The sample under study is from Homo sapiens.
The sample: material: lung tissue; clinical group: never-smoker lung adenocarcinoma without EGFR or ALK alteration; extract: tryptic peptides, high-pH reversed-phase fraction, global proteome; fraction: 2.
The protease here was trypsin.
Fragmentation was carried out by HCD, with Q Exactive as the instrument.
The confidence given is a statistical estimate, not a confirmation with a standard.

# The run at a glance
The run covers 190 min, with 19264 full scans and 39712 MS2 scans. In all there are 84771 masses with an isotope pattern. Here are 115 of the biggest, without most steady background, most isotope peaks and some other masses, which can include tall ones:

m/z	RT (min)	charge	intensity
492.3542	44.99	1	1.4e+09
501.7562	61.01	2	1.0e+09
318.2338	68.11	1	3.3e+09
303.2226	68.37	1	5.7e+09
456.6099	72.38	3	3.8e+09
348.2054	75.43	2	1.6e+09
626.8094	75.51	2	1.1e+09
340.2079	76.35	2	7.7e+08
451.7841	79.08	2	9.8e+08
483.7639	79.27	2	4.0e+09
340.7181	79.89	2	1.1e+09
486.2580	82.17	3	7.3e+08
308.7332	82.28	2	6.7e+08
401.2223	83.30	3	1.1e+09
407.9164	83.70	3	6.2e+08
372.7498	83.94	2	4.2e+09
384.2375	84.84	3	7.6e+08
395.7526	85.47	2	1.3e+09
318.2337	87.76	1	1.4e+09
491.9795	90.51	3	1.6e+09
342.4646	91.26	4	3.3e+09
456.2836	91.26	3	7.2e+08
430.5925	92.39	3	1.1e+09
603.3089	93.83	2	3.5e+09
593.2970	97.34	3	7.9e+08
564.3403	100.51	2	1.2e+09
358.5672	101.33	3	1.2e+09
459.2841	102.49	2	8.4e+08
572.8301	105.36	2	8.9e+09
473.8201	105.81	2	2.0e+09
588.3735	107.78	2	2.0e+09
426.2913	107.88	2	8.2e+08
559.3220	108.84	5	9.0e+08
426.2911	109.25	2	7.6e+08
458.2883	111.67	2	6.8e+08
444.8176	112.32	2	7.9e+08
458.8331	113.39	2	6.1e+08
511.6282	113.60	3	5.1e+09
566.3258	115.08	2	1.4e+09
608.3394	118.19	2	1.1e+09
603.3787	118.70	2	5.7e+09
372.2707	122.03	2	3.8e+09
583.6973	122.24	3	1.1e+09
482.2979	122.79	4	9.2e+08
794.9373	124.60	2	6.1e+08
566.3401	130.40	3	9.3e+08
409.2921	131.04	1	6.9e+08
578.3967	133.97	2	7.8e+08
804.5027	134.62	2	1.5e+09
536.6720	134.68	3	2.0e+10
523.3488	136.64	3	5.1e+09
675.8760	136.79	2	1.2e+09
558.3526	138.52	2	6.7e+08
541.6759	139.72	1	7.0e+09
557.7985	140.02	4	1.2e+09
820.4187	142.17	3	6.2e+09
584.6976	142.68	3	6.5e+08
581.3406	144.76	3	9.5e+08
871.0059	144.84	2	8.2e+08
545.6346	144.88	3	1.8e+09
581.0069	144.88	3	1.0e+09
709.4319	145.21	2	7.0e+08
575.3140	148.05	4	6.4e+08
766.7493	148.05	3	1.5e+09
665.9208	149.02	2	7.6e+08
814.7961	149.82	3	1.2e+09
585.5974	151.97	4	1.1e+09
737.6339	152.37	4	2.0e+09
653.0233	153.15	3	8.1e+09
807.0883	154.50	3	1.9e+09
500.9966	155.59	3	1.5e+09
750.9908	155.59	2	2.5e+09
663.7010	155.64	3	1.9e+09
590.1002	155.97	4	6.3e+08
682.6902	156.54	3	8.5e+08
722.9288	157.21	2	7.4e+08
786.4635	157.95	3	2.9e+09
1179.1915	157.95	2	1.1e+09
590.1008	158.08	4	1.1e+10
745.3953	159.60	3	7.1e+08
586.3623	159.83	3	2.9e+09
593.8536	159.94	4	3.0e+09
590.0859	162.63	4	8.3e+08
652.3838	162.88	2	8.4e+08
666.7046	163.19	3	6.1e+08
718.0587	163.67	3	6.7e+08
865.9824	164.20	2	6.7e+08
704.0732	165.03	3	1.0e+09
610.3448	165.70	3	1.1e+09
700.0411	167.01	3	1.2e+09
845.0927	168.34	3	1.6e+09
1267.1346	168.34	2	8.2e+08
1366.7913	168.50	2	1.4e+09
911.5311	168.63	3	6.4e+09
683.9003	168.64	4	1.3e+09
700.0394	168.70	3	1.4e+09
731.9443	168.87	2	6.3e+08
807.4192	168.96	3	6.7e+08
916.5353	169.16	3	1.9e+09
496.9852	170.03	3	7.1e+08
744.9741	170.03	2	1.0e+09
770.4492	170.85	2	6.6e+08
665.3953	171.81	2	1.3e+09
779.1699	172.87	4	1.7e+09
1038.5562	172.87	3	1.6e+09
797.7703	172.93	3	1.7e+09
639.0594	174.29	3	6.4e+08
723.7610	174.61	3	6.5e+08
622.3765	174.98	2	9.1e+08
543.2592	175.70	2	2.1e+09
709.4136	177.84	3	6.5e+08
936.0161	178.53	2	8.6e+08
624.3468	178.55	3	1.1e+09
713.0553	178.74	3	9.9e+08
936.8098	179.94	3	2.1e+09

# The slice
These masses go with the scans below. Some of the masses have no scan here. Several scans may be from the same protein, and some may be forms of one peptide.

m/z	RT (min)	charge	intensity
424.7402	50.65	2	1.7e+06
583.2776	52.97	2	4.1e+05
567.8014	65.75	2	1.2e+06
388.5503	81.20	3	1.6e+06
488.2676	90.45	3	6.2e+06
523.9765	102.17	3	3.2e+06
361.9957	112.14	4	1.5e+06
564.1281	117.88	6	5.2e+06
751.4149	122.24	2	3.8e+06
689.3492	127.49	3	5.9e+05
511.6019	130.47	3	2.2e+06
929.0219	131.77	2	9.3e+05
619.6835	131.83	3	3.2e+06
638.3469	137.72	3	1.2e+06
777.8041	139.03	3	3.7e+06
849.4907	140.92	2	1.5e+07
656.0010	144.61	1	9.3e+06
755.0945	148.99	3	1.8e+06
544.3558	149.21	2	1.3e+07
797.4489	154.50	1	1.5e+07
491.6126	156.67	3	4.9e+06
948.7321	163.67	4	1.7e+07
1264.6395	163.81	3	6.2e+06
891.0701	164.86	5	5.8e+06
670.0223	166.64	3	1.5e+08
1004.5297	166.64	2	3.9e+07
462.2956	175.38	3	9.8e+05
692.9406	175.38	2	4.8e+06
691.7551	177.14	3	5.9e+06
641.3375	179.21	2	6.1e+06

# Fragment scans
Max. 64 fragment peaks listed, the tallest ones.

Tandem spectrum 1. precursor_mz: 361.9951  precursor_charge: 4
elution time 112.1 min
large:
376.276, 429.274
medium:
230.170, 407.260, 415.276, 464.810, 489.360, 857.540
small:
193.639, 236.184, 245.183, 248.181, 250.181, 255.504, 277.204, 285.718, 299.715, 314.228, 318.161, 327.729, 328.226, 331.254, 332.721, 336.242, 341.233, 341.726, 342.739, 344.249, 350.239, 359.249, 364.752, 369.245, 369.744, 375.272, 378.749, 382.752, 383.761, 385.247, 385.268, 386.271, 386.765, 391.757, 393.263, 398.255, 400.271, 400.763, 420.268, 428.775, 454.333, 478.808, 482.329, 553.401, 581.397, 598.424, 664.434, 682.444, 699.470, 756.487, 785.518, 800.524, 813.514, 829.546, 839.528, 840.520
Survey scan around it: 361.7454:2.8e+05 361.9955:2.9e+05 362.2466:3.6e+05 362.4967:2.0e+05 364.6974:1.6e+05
Labelled peaks: 193.64: b1++ | 230.17: cleaved tag | 245.18: y2++ | 250.18: b2++ | 299.72: b3++ | 341.23: b4-H2O++ | 341.73: b4-NH3++ | 350.24: b4++ | 359.25: y1-NH3 | 376.28: y1 | 386.27: b1 | 391.76: b5-H2O++ | 400.76: b5++ | 420.27: b6-H2O++ | 429.27: b6++ | 478.81: b7++ | 482.33: b2-NH3 | 489.36: y2 | 581.40: b3-NH3 | 598.42: b3 | 682.44: b4-NH3 | 699.47: b4 | 800.52: b5 | 829.55: a6 | 839.53: b6-H2O | 840.52: b6-NH3 | 857.54: b6
Candidates:
1) (+229.16)-RLVTTGVLK(+229.16) | very high
From: Histone H1.0 (H1-0, P07305)

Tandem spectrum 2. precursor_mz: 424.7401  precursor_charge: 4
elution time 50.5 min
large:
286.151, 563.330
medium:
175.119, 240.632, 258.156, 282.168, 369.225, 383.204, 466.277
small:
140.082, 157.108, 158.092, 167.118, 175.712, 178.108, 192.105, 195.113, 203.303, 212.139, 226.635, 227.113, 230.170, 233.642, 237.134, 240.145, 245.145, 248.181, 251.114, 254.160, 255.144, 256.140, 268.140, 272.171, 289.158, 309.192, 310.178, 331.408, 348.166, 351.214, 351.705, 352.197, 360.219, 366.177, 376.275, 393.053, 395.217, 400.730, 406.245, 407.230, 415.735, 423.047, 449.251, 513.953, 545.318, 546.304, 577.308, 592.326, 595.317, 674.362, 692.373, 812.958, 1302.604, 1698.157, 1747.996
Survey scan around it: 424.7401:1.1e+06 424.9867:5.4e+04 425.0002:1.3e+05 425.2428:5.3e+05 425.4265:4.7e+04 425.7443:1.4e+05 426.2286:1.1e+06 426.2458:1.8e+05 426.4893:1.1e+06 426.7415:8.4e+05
Labelled peaks: 157.11: y1-H2O | 158.09: y1-NH3 | 167.12: int PP-CO | 175.12: y1 | 195.11: int PP | 230.17: cleaved tag | 233.64: y4++ | 254.16: y2-H2O | 255.14: y2-NH3 | 272.17: y2 | 282.17: y5++ | 351.21: y3-H2O | 352.20: y3-NH3 | 369.23: y3 | 449.25: y4-NH3 | 466.28: y4 | 546.30: y5-NH3 | 563.33: y5
Candidates:
1) (+229.16)-RM(+15.99)SEGRGLPPPPR with an M+1 precursor | high
From: Scaffold attachment factor B1 (SAFB, Q15424)

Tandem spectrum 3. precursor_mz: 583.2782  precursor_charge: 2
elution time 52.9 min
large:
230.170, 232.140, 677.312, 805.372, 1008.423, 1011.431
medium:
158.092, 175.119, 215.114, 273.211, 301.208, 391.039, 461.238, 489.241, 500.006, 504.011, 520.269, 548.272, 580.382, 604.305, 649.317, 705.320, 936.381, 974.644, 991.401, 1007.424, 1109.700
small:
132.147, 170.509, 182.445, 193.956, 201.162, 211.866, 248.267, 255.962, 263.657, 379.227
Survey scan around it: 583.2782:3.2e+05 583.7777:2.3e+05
Labelled peaks: 158.09: y1-NH3 | 175.12: y1 | 215.11: y2-NH3 | 230.17: cleaved tag | 232.14: y2 | 273.21: a1 | 301.21: b1 | 461.24: b2 | 489.24: y4 | 548.27: b3 | 649.32: a4 | 677.31: b4 | 705.32: y6 | 805.37: b5
Candidates:
1) (+229.16)-AC(+57.02)SEQEGR | very high
From: Syntaxin-16 (STX16, O14662)

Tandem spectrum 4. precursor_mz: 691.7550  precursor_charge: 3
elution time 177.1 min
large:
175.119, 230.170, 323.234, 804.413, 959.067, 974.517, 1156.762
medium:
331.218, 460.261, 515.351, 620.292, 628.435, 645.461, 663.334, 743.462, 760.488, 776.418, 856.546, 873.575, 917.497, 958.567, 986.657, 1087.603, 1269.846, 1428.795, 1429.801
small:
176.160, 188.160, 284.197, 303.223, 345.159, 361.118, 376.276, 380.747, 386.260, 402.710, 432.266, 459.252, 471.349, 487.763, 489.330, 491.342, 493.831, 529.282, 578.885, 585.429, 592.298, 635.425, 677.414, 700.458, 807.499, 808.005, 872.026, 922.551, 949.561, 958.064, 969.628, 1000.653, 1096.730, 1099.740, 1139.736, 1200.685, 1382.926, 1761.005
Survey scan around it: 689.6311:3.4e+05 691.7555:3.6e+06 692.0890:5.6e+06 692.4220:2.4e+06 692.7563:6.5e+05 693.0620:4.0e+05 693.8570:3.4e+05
Labelled peaks: 175.12: y1 | 230.17: cleaved tag | 284.20: int LLG | 303.22: a1 | 323.23: y3++ | 331.22: b1 | 345.16: int C(+57.02)AL | 361.12: int EC(+57.02)A | 380.75: y4++ | 432.27: a2 | 460.26: b2 | 471.35: int LK(+229.16) | 493.83: y6++ | 515.35: y2-NH3 | 578.89: y8++ | 592.30: a3 | 620.29: b3 | 628.44: y3-NH3 | 635.43: y9++ | 645.46: y3 | 743.46: y4-NH3 | 760.49: y4 | 776.42: a5 | 804.41: b5 | 807.50: y12++ | 808.01: y12++ iso1 | 856.55: y5-NH3 | 872.03: y13++ | 873.58: y5 | 917.50: b6 | 969.63: y6-NH3 | 974.52: b7 | 986.66: y6 | 1087.60: b8 | 1099.74: y7 | 1139.74: y8-NH3 | 1156.76: y8 | 1200.69: b9 | 1269.85: y9 | 1382.93: y10 | 1428.80: b11 | 1429.80: b11 iso1
Candidates:
1) (+229.16)-TEC(+57.02)ALLGLLLDLK(+229.16)R | very high
From: Plasma membrane calcium-transporting ATPase 1 (ATP2B1, P20020)

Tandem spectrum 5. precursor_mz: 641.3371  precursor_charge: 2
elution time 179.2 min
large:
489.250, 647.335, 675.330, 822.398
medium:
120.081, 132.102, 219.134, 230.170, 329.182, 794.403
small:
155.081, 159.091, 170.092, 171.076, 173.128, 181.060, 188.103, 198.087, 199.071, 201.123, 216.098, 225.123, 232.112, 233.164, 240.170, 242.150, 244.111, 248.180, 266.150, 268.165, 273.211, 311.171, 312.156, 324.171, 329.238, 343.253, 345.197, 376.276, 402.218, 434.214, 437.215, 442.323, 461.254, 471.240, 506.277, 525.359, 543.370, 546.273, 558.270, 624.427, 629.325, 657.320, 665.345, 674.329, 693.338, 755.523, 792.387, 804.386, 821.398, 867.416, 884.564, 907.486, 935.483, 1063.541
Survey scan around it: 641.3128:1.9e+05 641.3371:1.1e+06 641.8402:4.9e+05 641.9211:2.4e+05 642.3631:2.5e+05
Labelled peaks: 120.08: imm F | 132.10: y1 | 159.09: imm W | 188.10: int QS-CO | 198.09: int QS-H2O | 201.12: y2-H2O | 216.10: int QS | 219.13: y2 | 230.17: cleaved tag | 242.15: int IQ | 329.18: y3-H2O | 345.20: b1 | 402.22: b2 | 461.25: a3 | 471.24: b3-H2O | 489.25: b3 | 647.34: a4 | 657.32: b4-H2O | 675.33: b4 | 794.40: a5 | 804.39: b5-H2O | 822.40: b5 | 907.49: a6 | 935.48: b6 | 1063.54: b7
Candidates:
1) (+229.16)-DGSWFIQSL | very high
From: Caspase-3 (CASP3, P42574)

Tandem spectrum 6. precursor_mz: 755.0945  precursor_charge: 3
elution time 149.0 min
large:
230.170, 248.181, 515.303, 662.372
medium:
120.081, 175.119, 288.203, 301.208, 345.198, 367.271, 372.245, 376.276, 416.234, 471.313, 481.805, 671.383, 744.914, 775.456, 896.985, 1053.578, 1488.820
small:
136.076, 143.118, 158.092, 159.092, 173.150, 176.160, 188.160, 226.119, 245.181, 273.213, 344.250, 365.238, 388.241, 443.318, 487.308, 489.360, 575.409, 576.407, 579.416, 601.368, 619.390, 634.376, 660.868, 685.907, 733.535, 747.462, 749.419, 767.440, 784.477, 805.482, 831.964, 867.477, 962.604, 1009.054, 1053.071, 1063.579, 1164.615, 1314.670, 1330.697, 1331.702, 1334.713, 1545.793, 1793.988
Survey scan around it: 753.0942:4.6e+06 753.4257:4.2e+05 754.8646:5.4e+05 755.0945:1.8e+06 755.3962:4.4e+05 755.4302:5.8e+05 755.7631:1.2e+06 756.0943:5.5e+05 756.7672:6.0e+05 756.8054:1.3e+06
Labelled peaks: 120.08: imm F | 159.09: imm W | 226.12: int PAG | 230.17: cleaved tag | 345.20: b1 | 367.27: y2++ | 376.28: y1 | 388.24: a2 | 416.23: b2 | 481.81: y4++ | 487.31: a3 | 515.30: b3 | 634.38: a4 | 660.87: y7++ | 662.37: b4 | 733.54: y2 | 744.91: y9++ | 747.46: a5 | 749.42: precursor-NH3+++ | 775.46: b5 | 962.60: y4 | 1488.82: y9
Candidates:
1) (+229.16)-DAVFIPAGWDNDK(+229.16)K(+229.16) | very high
From: Cytoplasmic dynein 1 light intermediate chain 1 (DYNC1LI1, Q9Y6G9)

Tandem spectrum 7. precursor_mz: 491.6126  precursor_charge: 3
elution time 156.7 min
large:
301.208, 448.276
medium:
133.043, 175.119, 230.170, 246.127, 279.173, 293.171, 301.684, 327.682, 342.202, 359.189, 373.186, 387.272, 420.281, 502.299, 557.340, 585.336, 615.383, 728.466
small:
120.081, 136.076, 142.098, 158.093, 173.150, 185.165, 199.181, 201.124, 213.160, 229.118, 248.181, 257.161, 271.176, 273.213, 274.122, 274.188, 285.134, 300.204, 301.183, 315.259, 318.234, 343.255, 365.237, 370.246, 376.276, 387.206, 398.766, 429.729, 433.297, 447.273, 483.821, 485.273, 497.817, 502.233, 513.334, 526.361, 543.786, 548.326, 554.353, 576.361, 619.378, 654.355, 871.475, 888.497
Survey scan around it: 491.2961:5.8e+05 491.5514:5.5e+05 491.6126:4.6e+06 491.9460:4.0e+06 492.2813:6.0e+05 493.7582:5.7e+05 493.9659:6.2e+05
Labelled peaks: 120.08: imm F | 133.04: imm C(cam) | 158.09: y1-NH3 | 175.12: y1 | 185.17: int LV-CO | 201.12: int LD-CO | 213.16: int LV | 229.12: int LD | 230.17: cleaved tag | 246.13: int C(+57.02)L-CO | 257.16: y2-NH3 | 273.21: a1 | 274.12: int C(+57.02)L | 274.19: y2 | 285.13: int FH | 293.17: b3++ | 301.21: b1 | 342.20: int LLD | 370.25: y3-NH3 | 373.19: b4++ | 387.21: int C(+57.02)LL | 387.27: y3 | 420.28: a2 | 429.73: b5++ | 448.28: b2 | 485.27: y4-NH3 | 502.23: int C(+57.02)LLD | 502.30: y4 | 543.79: b7++ | 557.34: a3 | 585.34: b3 | 615.38: y5 | 728.47: y6 | 871.48: y7-NH3 | 888.50: y7
Candidates:
1) (+229.16)-AFHC(+57.02)LLDLVR | very high
From: Protein MON2 homolog (MON2, Q7Z3U7)

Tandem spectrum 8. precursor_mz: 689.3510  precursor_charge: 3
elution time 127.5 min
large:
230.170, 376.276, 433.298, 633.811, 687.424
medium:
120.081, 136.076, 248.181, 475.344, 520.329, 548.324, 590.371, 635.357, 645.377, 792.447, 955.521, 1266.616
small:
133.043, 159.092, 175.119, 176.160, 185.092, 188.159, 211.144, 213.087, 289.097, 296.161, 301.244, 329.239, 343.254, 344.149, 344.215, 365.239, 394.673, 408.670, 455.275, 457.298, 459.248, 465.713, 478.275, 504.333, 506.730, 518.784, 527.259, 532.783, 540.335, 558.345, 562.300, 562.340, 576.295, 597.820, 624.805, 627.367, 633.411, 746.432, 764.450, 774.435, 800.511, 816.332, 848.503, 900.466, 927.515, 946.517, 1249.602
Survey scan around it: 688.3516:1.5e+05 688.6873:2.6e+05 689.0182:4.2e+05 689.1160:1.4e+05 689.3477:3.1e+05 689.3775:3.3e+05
Labelled peaks: 120.08: imm F | 133.04: imm C(cam) | 136.08: imm Y | 230.17: cleaved tag | 301.24: a1 | 329.24: b1 | 376.28: y1 | 433.30: y2 | 457.30: b3 | 540.34: b4-H2O | 548.32: y3 | 558.35: b4 | 627.37: b5-H2O | 635.36: y4 | 645.38: b5 | 764.45: a6 | 774.44: b6-H2O | 792.45: b6
Candidates:
1) (+229.16)-VGATSFYSTC(+57.02)QSN(+0.98)GK(+229.16) | high
From: Complement C1s subcomponent (C1S, P09871)

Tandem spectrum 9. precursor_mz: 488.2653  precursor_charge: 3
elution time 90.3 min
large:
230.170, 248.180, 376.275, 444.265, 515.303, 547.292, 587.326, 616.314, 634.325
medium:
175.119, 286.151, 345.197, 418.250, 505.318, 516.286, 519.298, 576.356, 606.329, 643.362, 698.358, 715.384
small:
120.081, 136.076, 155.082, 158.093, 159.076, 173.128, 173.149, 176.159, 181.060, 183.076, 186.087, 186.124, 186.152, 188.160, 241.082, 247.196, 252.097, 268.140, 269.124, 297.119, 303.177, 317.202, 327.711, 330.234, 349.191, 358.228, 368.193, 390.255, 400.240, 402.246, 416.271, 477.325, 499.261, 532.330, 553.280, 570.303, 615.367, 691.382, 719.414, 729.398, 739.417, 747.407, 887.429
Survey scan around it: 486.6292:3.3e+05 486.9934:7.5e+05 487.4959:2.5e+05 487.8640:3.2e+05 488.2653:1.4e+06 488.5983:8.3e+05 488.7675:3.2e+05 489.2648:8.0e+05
Labelled peaks: 230.17: cleaved tag | 317.20: a1 | 345.20: b1 | 376.28: y1 | 416.27: a2 | 444.27: b2 | 505.32: y2 | 515.30: b3 | 576.36: y3 | 615.37: a4 | 643.36: b4 | 691.38: y4 | 887.43: b6
Candidates:
1) (+229.16)-DVAQEDAEK(+229.16) | very high
From: Ral GTPase-activating protein subunit alpha-2 (RALGAPA2, Q2PPJ7)
Probably co-isolated: (+229.16)-STESLQANVQR, charge 3, m/z 487.93; its peaks: 175.12: y1 | 303.18: y2 | 402.25: y3 | 418.25: b2 | 516.29: y4 | 547.29: b3 | 587.33: y5 | 634.33: b4 | 715.38: y6 | 747.41: b5

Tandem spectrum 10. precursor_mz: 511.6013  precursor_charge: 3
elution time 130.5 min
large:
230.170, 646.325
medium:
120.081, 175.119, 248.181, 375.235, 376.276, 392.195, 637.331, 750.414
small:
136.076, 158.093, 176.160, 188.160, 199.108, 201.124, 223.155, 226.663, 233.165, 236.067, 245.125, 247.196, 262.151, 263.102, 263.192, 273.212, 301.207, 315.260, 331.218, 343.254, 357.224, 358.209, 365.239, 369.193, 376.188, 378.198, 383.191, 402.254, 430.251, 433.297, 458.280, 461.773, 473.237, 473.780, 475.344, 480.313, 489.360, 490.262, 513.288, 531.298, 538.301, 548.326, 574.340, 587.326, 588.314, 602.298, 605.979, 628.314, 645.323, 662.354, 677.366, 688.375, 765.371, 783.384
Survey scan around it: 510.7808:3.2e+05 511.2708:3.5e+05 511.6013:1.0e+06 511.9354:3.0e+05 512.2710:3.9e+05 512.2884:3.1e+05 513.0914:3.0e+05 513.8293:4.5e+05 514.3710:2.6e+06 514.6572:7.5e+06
Labelled peaks: 120.08: imm F | 158.09: y1-NH3 | 175.12: y1 | 201.12: int LS | 230.17: cleaved tag | 245.13: y2-NH3 | 262.15: y2 | 263.10: int FD | 273.21: a1 | 301.21: b1 | 357.22: y3-H2O | 358.21: y3-NH3 | 375.24: y3 | 376.19: int LFD | 383.19: b5-H2O++ | 392.20: b5++ | 402.25: a2 | 430.25: b2 | 473.24: y4-NH3 | 490.26: y4 | 513.29: b3-H2O | 531.30: b3 | 628.31: b4-H2O | 637.33: y5 | 646.33: b4 | 750.41: y6 | 765.37: b5-H2O | 783.38: b5
Candidates:
1) (+229.16)-AETDHLFDLSR | very high
From: DNA methyltransferase 1-associated protein 1 (DMAP1, Q9NPF5)

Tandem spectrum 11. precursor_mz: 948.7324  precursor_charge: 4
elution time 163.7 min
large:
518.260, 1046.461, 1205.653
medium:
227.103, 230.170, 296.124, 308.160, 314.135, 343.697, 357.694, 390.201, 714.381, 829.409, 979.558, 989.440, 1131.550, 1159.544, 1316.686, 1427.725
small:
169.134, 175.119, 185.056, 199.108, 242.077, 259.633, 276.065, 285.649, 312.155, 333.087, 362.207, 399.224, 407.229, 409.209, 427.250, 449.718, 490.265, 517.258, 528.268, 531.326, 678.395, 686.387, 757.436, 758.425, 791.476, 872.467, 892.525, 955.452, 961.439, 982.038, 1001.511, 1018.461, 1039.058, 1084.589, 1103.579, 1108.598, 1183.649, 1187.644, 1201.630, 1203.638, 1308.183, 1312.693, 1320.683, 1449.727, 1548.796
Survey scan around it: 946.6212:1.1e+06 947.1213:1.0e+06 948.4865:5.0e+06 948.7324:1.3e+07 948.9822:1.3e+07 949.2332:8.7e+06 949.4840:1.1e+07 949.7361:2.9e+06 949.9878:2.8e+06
Labelled peaks: 175.12: y1 | 199.11: int PE-CO | 227.10: int PE | 230.17: cleaved tag | 276.07: int DC(+57.02) | 296.12: int PES-H2O | 312.16: int PVD | 314.14: int PES | 333.09: int DC(+57.02)G | 362.21: a1 | 390.20: b1 | 490.27: a2 | 518.26: b2 | 528.27: int PESTL | 531.33: y5 | 678.40: y6 | 686.39: a4 | 714.38: b4 | 791.48: y7 | 829.41: b5 | 892.53: y8 | 961.44: a6 | 979.56: y9 | 982.04: y16++ | 989.44: b6 | 1018.46: a7 | 1039.06: y17++ | 1046.46: b7 | 1103.58: y18++ | 1108.60: y10 | 1131.55: a8 | 1159.54: b8 | 1187.64: y11-H2O | 1203.64: y20++ | 1205.65: y11 | 1308.18: y22-NH3++ | 1316.69: y22++ | 1320.68: y12 | 1449.73: y13 | 1548.80: y14
Candidates:
1) (+229.16)-C(+57.02)QPVDC(+57.02)GIPESIENGK(+229.16)VEDPESTLFGSVIR with an M+1 precursor | very high
From: Complement C1s subcomponent (C1S, P09871)

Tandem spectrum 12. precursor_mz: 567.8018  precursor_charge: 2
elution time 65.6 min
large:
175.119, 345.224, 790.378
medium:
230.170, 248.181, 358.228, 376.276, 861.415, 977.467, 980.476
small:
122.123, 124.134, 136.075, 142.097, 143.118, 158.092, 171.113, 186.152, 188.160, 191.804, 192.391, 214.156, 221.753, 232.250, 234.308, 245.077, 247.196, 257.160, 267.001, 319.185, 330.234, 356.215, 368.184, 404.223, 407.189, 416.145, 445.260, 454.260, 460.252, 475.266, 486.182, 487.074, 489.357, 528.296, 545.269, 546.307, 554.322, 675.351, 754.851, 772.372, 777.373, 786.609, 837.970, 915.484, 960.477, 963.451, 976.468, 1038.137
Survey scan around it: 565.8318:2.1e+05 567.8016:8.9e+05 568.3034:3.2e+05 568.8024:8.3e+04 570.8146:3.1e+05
Labelled peaks: 143.12: int AV-CO | 158.09: y1-NH3 | 171.11: int AV | 175.12: y1 | 230.17: cleaved tag | 245.08: int ED | 257.16: y2-NH3 | 330.23: a1 | 345.22: y3 | 358.23: b1 | 445.26: b2 | 460.25: y4 | 528.30: b3-H2O | 546.31: b3 | 675.35: b4 | 772.37: b5-H2O | 777.37: y7 | 790.38: b5 | 861.42: b6 | 960.48: b7
Candidates:
1) (+229.16)-QSTEDAVR | very high
From: Trafficking protein particle complex subunit 8 (TRAPPC8, Q9Y2L5)

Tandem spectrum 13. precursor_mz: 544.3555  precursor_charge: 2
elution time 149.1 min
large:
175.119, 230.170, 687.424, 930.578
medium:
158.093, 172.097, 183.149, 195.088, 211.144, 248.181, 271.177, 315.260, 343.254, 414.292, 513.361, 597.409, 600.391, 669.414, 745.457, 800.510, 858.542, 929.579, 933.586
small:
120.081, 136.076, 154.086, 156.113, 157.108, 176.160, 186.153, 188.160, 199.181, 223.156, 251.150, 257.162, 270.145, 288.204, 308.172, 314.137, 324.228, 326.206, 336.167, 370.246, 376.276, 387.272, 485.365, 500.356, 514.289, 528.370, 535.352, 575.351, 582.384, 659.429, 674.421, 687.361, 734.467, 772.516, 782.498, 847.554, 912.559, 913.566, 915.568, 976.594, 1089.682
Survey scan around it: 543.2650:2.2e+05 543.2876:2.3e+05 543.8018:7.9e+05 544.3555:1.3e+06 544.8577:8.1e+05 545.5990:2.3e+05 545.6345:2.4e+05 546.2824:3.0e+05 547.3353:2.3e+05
Labelled peaks: 157.11: y1-H2O | 158.09: y1-NH3 | 175.12: y1 | 230.17: cleaved tag | 271.18: y2-NH3 | 288.20: y2 | 315.26: a1 | 343.25: b1 | 414.29: b2 | 485.37: a3 | 513.36: b3 | 535.35: precursor-H2O++ | 575.35: y5 | 582.38: b4-H2O | 600.39: b4 | 659.43: a5 | 669.41: b5-H2O | 674.42: y6 | 687.42: b5 | 745.46: y7 | 772.52: a6 | 782.50: b6-H2O | 800.51: b6
Candidates:
1) (+229.16)-LAVSSLLR | very high
From: Protein MON2 homolog (MON2, Q7Z3U7)

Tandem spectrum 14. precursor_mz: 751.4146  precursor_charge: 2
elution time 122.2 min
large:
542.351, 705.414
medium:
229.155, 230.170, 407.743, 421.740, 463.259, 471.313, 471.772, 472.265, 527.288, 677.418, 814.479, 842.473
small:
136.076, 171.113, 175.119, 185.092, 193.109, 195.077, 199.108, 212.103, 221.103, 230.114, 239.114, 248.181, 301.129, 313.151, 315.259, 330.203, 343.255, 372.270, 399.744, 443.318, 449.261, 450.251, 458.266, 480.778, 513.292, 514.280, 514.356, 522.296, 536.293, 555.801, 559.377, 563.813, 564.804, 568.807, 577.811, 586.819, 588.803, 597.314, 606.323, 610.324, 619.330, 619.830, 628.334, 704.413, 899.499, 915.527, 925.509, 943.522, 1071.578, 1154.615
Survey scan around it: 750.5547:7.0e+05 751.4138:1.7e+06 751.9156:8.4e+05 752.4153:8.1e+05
Labelled peaks: 136.08: imm Y | 171.11: int TP-CO | 199.11: int TP | 212.10: int TQ-H2O | 221.10: int HT-H2O | 229.16: y2 | 230.11: int TQ | 230.17: cleaved tag | 239.11: int HT | 301.13: int YH | 315.26: a1 | 330.20: y3 | 343.26: b1 | 421.74: b5++ | 443.32: a2 | 463.26: b6-H2O++ | 471.31: b2 | 472.27: b6++ | 514.36: a3 | 527.29: b7-H2O++ | 536.29: b7++ | 542.35: b3 | 577.81: b8-H2O++ | 586.82: b8++ | 628.33: b9-H2O++ | 677.42: a4 | 705.41: b4 | 814.48: a5 | 842.47: b5 | 915.53: a6 | 925.51: b6-H2O | 943.52: b6 | 1071.58: b7 | 1154.62: b8-H2O
Candidates:
1) (+229.16)-LQAYHTQTTPL | very high
From: Adenylate kinase 2, mitochondrial (AK2, P54819)

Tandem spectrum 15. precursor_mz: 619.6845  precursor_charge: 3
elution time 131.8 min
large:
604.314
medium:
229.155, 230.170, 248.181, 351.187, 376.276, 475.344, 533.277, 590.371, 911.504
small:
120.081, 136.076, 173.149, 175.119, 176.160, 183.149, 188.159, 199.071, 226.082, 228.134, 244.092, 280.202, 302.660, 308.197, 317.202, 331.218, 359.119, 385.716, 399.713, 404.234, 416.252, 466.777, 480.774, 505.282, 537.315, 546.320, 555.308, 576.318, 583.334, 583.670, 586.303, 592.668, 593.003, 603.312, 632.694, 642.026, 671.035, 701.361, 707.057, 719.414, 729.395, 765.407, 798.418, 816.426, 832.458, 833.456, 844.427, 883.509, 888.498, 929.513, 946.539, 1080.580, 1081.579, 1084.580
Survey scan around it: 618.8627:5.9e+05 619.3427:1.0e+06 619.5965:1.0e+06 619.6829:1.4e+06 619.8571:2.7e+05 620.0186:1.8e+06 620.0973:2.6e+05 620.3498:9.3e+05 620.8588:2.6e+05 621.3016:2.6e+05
Labelled peaks: 226.08: int NE-H2O | 228.13: int IN | 230.17: cleaved tag | 244.09: int NE | 308.20: int PPL | 317.20: b1 | 359.12: int NED | 376.28: y1 | 404.23: b2 | 475.34: y2 | 505.28: a3 | 533.28: b3 | 576.32: a4 | 586.30: b4-H2O | 590.37: y3 | 604.31: b4 | 701.36: b5 | 719.41: y4 | 798.42: b6 | 816.43: y5-NH3 | 833.46: y5 | 883.51: a7 | 911.50: b7 | 929.51: y6-NH3 | 946.54: y6
Candidates:
1) (+229.16)-SSEAPPLINEDVK(+229.16) | very high
From: Dolichyl-diphosphooligosaccharide--protein glycosyltransferase subunit 1 (RPN1, P04843)

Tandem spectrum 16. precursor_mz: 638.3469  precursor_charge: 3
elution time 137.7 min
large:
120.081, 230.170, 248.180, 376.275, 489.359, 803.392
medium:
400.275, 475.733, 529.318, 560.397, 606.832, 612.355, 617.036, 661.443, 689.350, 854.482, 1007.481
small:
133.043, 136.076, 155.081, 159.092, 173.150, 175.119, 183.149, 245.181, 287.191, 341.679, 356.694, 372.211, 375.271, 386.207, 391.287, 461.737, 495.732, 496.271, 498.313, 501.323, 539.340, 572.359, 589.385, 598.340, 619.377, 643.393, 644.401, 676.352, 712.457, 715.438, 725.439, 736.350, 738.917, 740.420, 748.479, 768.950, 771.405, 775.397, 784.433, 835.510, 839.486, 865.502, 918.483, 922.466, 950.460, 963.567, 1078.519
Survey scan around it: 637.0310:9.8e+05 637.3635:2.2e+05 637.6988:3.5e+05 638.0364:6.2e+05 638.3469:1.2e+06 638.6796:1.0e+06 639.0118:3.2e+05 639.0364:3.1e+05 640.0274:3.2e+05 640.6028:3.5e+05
Labelled peaks: 120.08: imm F | 133.04: imm C(cam) | 230.17: cleaved tag | 245.18: y2++ | 287.19: b1 | 376.28: y1 | 400.28: b2 | 489.36: y2 | 501.32: a3 | 529.32: b3 | 560.40: y3 | 661.44: y4 | 689.35: b4 | 748.48: y5 | 775.40: a5 | 803.39: b5 | 835.51: y6 | 922.47: a6 | 950.46: b6 | 963.57: y8 | 1007.48: b7 | 1078.52: b8
Candidates:
1) (+229.16)-GLEC(+57.02)NFGASSTALK(+229.16) | very high
From: CCN family member 1 (CCN1, O00622)

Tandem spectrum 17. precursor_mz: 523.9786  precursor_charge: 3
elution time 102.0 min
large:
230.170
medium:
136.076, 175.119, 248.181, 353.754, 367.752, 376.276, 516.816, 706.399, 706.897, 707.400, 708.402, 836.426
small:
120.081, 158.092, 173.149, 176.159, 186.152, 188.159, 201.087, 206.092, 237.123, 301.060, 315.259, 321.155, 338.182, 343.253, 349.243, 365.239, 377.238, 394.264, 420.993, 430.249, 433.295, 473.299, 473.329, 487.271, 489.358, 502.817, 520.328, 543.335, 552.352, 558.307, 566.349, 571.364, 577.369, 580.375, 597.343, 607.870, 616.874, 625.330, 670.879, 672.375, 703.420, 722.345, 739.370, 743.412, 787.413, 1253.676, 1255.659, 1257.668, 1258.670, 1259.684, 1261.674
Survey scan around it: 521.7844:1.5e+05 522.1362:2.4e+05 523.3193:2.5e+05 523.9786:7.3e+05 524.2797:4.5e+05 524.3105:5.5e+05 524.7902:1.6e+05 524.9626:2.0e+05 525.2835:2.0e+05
Labelled peaks: 120.08: imm F | 136.08: imm Y | 158.09: y1-NH3 | 175.12: y1 | 230.17: cleaved tag | 321.16: y2-NH3 | 338.18: y2 | 349.24: a1 | 367.75: b2++ | 377.24: b1 | 473.30: b4++ | 516.82: b5++ | 566.35: b6++ | 597.34: y8++ | 607.87: b7-H2O++ | 616.87: b7++ | 625.33: y5 | 722.35: y6-NH3 | 739.37: y6 | 836.43: y7
Candidates:
1) (+229.16)-FK(+229.16)PNSVTYR | very high
From: ATP-dependent RNA helicase DHX30 (DHX30, Q7L2E3)

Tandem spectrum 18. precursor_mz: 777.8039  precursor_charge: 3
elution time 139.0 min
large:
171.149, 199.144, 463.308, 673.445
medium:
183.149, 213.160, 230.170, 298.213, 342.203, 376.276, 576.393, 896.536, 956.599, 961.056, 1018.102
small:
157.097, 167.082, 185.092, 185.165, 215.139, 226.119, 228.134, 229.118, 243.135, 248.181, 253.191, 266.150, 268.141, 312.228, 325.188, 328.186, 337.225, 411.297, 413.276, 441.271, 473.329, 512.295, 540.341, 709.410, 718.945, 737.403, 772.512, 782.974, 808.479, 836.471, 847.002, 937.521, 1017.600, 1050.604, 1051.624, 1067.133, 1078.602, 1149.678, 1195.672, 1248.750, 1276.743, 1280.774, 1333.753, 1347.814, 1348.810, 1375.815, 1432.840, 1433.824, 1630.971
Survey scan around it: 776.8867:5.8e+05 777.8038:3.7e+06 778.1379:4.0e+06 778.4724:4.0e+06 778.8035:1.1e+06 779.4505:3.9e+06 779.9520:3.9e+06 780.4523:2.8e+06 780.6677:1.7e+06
Labelled peaks: 157.10: int PS-CO | 167.08: int PS-H2O | 171.15: a2 | 185.09: int PS | 185.17: int VL-CO | 199.14: b2 | 213.16: int VL | 215.14: int LE-CO | 226.12: int PQ | 228.13: int VQ | 229.12: int EV | 230.17: cleaved tag | 243.14: int LE | 298.21: b3 | 312.23: int VVL | 325.19: int PQV | 337.23: y4++ | 342.20: int VLE | 376.28: y1 | 411.30: b4 | 441.27: int VVLE | 463.31: y2 | 512.30: int VQQR | 540.34: b5 | 576.39: y3 | 673.45: y4 | 718.95: y11++ | 772.51: y5 | 782.97: y12++ | 847.00: y13++ | 896.54: y14++ | 956.60: y7 | 961.06: y15++ | 1017.60: y16++ | 1018.10: y16++ iso1 | 1051.62: b9 | 1067.13: y17++ | 1248.75: a11 | 1276.74: b11 | 1280.77: y10 | 1347.81: a12 | 1348.81: a12 iso1 | 1375.82: b12
Candidates:
1) VVVLEVQQRPQVPSVPISK(+229.16) | very high
From: Ubiquitin carboxyl-terminal hydrolase 19 (USP19, O94966)

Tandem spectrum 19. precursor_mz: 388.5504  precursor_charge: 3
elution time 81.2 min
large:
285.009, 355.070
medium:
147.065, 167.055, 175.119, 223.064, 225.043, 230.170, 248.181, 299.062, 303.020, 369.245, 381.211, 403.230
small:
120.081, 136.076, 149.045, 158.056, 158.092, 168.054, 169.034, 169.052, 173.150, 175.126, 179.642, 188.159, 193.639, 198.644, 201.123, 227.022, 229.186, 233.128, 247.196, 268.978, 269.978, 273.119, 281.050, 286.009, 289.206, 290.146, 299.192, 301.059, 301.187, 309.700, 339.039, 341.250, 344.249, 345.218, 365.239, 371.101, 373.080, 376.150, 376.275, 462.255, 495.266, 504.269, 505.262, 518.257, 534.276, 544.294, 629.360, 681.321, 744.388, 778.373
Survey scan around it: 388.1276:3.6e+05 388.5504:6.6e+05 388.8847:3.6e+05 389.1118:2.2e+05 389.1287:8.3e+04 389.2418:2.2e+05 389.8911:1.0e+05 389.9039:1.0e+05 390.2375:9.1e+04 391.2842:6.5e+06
Labelled peaks: 136.08: imm Y | 158.09: y1-NH3 | 175.12: y1 | 193.64: b1++ | 230.17: cleaved tag | 273.12: y2-NH3 | 290.15: y2 | 376.15: int PYD | 381.21: b4++ | 403.23: y3 | 495.27: b6++ | 518.26: y4 | 629.36: b3-NH3 | 681.32: y5 | 744.39: b4-NH3 | 778.37: y6
Candidates:
1) (+229.16)-RPYDLDR | very high
From: Scaffold attachment factor B1 (SAFB, Q15424) (or a close relative)

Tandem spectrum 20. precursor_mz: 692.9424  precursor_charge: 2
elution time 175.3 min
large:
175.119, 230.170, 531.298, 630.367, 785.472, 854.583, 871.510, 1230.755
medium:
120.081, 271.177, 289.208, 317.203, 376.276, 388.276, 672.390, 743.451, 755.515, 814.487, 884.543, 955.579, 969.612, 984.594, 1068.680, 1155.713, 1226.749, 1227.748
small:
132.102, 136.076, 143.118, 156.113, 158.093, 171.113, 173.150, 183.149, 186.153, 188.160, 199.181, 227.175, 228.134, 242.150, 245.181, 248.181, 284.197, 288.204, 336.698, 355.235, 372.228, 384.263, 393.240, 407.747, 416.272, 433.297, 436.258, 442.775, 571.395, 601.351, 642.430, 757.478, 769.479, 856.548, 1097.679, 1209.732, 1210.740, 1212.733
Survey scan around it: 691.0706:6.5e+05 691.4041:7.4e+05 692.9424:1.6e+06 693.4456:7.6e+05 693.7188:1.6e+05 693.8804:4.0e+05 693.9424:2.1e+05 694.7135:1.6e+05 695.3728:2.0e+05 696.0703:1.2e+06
Labelled peaks: 143.12: int GL-CO | 158.09: y1-NH3 | 171.11: int GL | 175.12: y1 | 199.18: int LL-CO | 227.18: int LL | 230.17: cleaved tag | 242.15: int LAG | 271.18: y2-NH3 | 284.20: int VLA | 288.20: y2 | 289.21: a1 | 317.20: b1 | 355.24: int LAGL | 384.26: y3-NH3 | 388.28: a2 | 416.27: b2 | 531.30: b3 | 571.40: y5 | 630.37: b4 | 642.43: y6 | 743.45: b5 | 755.52: y7 | 814.49: b6 | 854.58: y8 | 871.51: b7 | 969.61: y9 | 984.59: b8 | 1068.68: y10 | 1097.68: b9
Candidates:
1) (+229.16)-SVDVLAGLLLR | very high
From: 3'-5' exoribonuclease HELZ2 (HELZ2, Q9BYK8)

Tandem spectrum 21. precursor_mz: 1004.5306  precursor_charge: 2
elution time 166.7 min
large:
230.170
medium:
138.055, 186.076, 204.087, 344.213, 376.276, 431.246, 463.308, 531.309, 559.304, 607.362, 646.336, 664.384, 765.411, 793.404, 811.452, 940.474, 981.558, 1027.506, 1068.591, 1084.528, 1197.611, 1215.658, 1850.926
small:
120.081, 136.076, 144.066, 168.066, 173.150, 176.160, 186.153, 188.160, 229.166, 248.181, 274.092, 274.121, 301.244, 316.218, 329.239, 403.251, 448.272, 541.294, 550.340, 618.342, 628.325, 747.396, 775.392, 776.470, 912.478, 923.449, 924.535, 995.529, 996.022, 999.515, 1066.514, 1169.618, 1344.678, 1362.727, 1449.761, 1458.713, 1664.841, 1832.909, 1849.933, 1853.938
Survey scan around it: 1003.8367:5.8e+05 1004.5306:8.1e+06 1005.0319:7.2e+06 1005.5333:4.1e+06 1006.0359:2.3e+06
Labelled peaks: 120.08: imm F | 230.17: cleaved tag | 316.22: a1 | 344.21: b1 | 376.28: y1 | 403.25: a2 | 431.25: b2 | 463.31: y2 | 531.31: a3 | 541.29: b3-H2O | 550.34: y3 | 559.30: b3 | 607.36: y4 | 618.34: a4 | 628.33: b4-H2O | 646.34: b4 | 664.38: y5 | 765.41: a5 | 775.39: b5-H2O | 793.40: b5 | 811.45: y6 | 912.48: a6 | 923.45: b6-NH3 | 924.54: y7 | 940.47: b6 | 981.56: y8 | 995.53: precursor-H2O++ | 996.02: precursor-NH3++ | 999.52: a7 | 1027.51: b7 | 1066.51: b8-H2O | 1068.59: y9 | 1084.53: b8 | 1169.62: a9 | 1197.61: b9 | 1215.66: y10 | 1344.68: b10 | 1362.73: y11 | 1449.76: y12 | 1458.71: b12 | 1664.84: y14
Candidates:
1) (+229.16)-NSQSFFSGLFGGSSK(+229.16) | very high
From: Alpha-soluble NSF attachment protein (NAPA, P54920)

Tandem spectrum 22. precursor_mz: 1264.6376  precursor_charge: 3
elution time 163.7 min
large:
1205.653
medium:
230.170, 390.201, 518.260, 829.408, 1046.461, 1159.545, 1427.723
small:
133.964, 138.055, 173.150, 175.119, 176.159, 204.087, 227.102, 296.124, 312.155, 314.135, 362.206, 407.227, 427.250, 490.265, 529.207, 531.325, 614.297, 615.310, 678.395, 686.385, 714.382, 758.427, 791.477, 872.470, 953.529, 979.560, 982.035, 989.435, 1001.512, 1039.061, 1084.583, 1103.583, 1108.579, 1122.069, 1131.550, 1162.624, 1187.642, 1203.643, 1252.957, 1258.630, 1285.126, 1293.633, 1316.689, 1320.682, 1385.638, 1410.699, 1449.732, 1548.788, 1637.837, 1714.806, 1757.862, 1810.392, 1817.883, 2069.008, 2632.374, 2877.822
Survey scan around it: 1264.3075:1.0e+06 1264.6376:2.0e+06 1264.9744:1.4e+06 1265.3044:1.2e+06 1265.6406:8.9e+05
Labelled peaks: 175.12: y1 | 227.10: int PE | 230.17: cleaved tag | 296.12: int PES-H2O | 312.16: int PVD | 314.14: int PES | 362.21: a1 | 390.20: b1 | 490.27: a2 | 518.26: b2 | 529.21: int PVDC(+57.02)G | 531.33: y5 | 615.31: b3 | 678.40: y6 | 686.39: a4 | 714.38: b4 | 791.48: y7 | 829.41: b5 | 953.53: y15++ | 979.56: y9 | 982.04: y16++ | 989.44: b6 | 1039.06: y17++ | 1046.46: b7 | 1103.58: y18++ | 1122.07: b16++ | 1131.55: a8 | 1159.55: b8 | 1187.64: y11-H2O | 1203.64: y20++ | 1205.65: y11 | 1258.63: precursor-NH3+++ | 1285.13: b19-NH3++ | 1293.63: b19++ | 1316.69: y22++ | 1320.68: y12 | 1385.64: b10 | 1449.73: y13 | 1548.79: y14 | 1714.81: b13 | 2632.37: y22
Candidates:
1) (+229.16)-C(+57.02)QPVDC(+57.02)GIPESIENGK(+229.16)VEDPESTLFGSVIR with an M+1 precursor | very high
From: Complement C1s subcomponent (C1S, P09871)

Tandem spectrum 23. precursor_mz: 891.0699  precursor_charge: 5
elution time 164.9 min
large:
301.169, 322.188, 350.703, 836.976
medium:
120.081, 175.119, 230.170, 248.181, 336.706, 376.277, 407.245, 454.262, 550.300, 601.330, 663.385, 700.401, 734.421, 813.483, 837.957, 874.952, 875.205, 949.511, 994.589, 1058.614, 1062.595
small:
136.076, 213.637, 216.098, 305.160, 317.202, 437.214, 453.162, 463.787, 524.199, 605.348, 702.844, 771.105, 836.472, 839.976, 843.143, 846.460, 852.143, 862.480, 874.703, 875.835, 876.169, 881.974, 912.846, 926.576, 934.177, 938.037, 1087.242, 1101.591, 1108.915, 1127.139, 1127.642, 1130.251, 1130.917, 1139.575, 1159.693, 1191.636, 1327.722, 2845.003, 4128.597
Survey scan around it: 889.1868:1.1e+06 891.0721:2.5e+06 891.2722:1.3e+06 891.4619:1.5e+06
Labelled peaks: 120.08: imm F | 175.12: y1 | 216.10: int NT | 230.17: cleaved tag | 301.17: b3++ | 305.16: y2-NH3 | 317.20: b1 | 322.19: y2 | 350.70: b4++ | 407.25: b5++ | 437.21: y3 | 454.26: b2 | 463.79: b6++ | 550.30: y4 | 601.33: b3 | 663.39: y5 | 700.40: b4 | 734.42: y6 | 813.48: b5 | 839.98: b13++ | 852.14: b21+++ | 862.48: y7 | 934.18: b23+++ | 938.04: b15++ | 949.51: y8 | 994.59: b16++ | 1058.61: b17++ | 1062.60: y9 | 1127.14: b18++ | 1127.64: b18++ iso1 | 1191.64: y10
Candidates:
1) (+229.16)-SHFVLIAGEPLREPVIQHGPFVM(+15.99)NTNEEISQAILDFR with an M+2 precursor | moderate
2) (+229.16)-SHFVLIAGEPLREPVIQHGPFVM(+15.99)N(+0.98)TNEEISQAILDFR with an M+1 precursor | very low
3) (+229.16)-SHFVLIAGEPLREPVIQHGP(+15.99)FVMNTNEEISQAILDFR with an M+2 precursor | very low
4) (+229.16)-SHFVLIAGEPLREPVIQHGPFVM(+15.99)NTN(+0.98)EEISQAILDFR with an M+1 precursor | very low
From: Pirin (PIR, O00625)

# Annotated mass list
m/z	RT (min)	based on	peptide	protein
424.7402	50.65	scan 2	(+229.16)-RM(+15.99)SEGRGLPPPPR with an M+1 precursor	SAFB
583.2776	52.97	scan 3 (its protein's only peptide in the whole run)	(+229.16)-AC(+57.02)SEQEGR	STX16 (rests on one peptide)
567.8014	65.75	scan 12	(+229.16)-QSTEDAVR	TRAPPC8
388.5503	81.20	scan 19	(+229.16)-RPYDLDR	SAFB (or a close relative)
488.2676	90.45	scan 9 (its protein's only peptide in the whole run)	(+229.16)-DVAQEDAEK(+229.16)	RALGAPA2 (rests on one peptide)
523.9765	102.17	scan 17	(+229.16)-FK(+229.16)PNSVTYR	DHX30
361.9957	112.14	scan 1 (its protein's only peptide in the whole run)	(+229.16)-RLVTTGVLK(+229.16)	H1-0 (rests on one peptide)
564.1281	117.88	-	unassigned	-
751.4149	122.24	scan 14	(+229.16)-LQAYHTQTTPL	AK2
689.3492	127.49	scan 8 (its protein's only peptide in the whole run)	(+229.16)-VGATSFYSTC(+57.02)QSN(+0.98)GK(+229.16)	C1S (rests on one peptide)
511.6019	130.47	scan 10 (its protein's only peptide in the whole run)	(+229.16)-AETDHLFDLSR	DMAP1 (rests on one peptide)
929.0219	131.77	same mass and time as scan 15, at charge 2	(+229.16)-SSEAPPLINEDVK(+229.16)	RPN1
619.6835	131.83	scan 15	(+229.16)-SSEAPPLINEDVK(+229.16)	RPN1
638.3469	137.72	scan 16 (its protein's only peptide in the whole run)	(+229.16)-GLEC(+57.02)NFGASSTALK(+229.16)	CCN1 (rests on one peptide)
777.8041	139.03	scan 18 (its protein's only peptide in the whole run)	VVVLEVQQRPQVPSVPISK(+229.16)	USP19 (rests on one peptide)
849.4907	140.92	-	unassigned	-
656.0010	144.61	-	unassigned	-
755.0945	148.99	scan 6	(+229.16)-DAVFIPAGWDNDK(+229.16)K(+229.16)	DYNC1LI1
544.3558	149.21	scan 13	(+229.16)-LAVSSLLR	MON2
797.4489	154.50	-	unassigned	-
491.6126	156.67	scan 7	(+229.16)-AFHC(+57.02)LLDLVR	MON2
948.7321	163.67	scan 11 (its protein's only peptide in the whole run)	(+229.16)-C(+57.02)QPVDC(+57.02)GIPESIENGK(+229.16)VEDPESTLFGSVIR with an M+1 precursor	C1S (rests on one peptide)
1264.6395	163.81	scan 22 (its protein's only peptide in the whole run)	(+229.16)-C(+57.02)QPVDC(+57.02)GIPESIENGK(+229.16)VEDPESTLFGSVIR with an M+1 precursor	C1S (rests on one peptide)
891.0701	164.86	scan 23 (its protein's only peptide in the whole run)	(+229.16)-SHFVLIAGEPLREPVIQHGPFVM(+15.99)NTNEEISQAILDFR with an M+2 precursor (modification uncertain)	PIR (rests on one peptide)
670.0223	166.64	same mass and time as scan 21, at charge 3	(+229.16)-NSQSFFSGLFGGSSK(+229.16)	NAPA
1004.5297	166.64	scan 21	(+229.16)-NSQSFFSGLFGGSSK(+229.16)	NAPA
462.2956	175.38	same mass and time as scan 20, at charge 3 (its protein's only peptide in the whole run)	(+229.16)-SVDVLAGLLLR	HELZ2 (rests on one peptide)
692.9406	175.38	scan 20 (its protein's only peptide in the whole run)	(+229.16)-SVDVLAGLLLR	HELZ2 (rests on one peptide)
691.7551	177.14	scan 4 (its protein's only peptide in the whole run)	(+229.16)-TEC(+57.02)ALLGLLLDLK(+229.16)R	ATP2B1 (rests on one peptide)
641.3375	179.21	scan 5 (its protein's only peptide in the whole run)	(+229.16)-DGSWFIQSL	CASP3 (rests on one peptide)

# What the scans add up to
- Scans 2 and 19: 2 peptides of Scaffold attachment factor B1 (SAFB, Q15424). These scans cover residues 712-718 and 806-818 of its 915 residues. 1 of the peptides could also come from a close relative.
- Scans 7 and 13: 2 peptides of Protein MON2 homolog (MON2, Q7Z3U7). These scans cover residues 488-497 and 1461-1468 of its 1717 residues.
- Scans 8, 11 and 22: 2 peptides of Complement C1s subcomponent (C1S, P09871). These scans cover residues 332-346 and 354-383 of its 688 residues.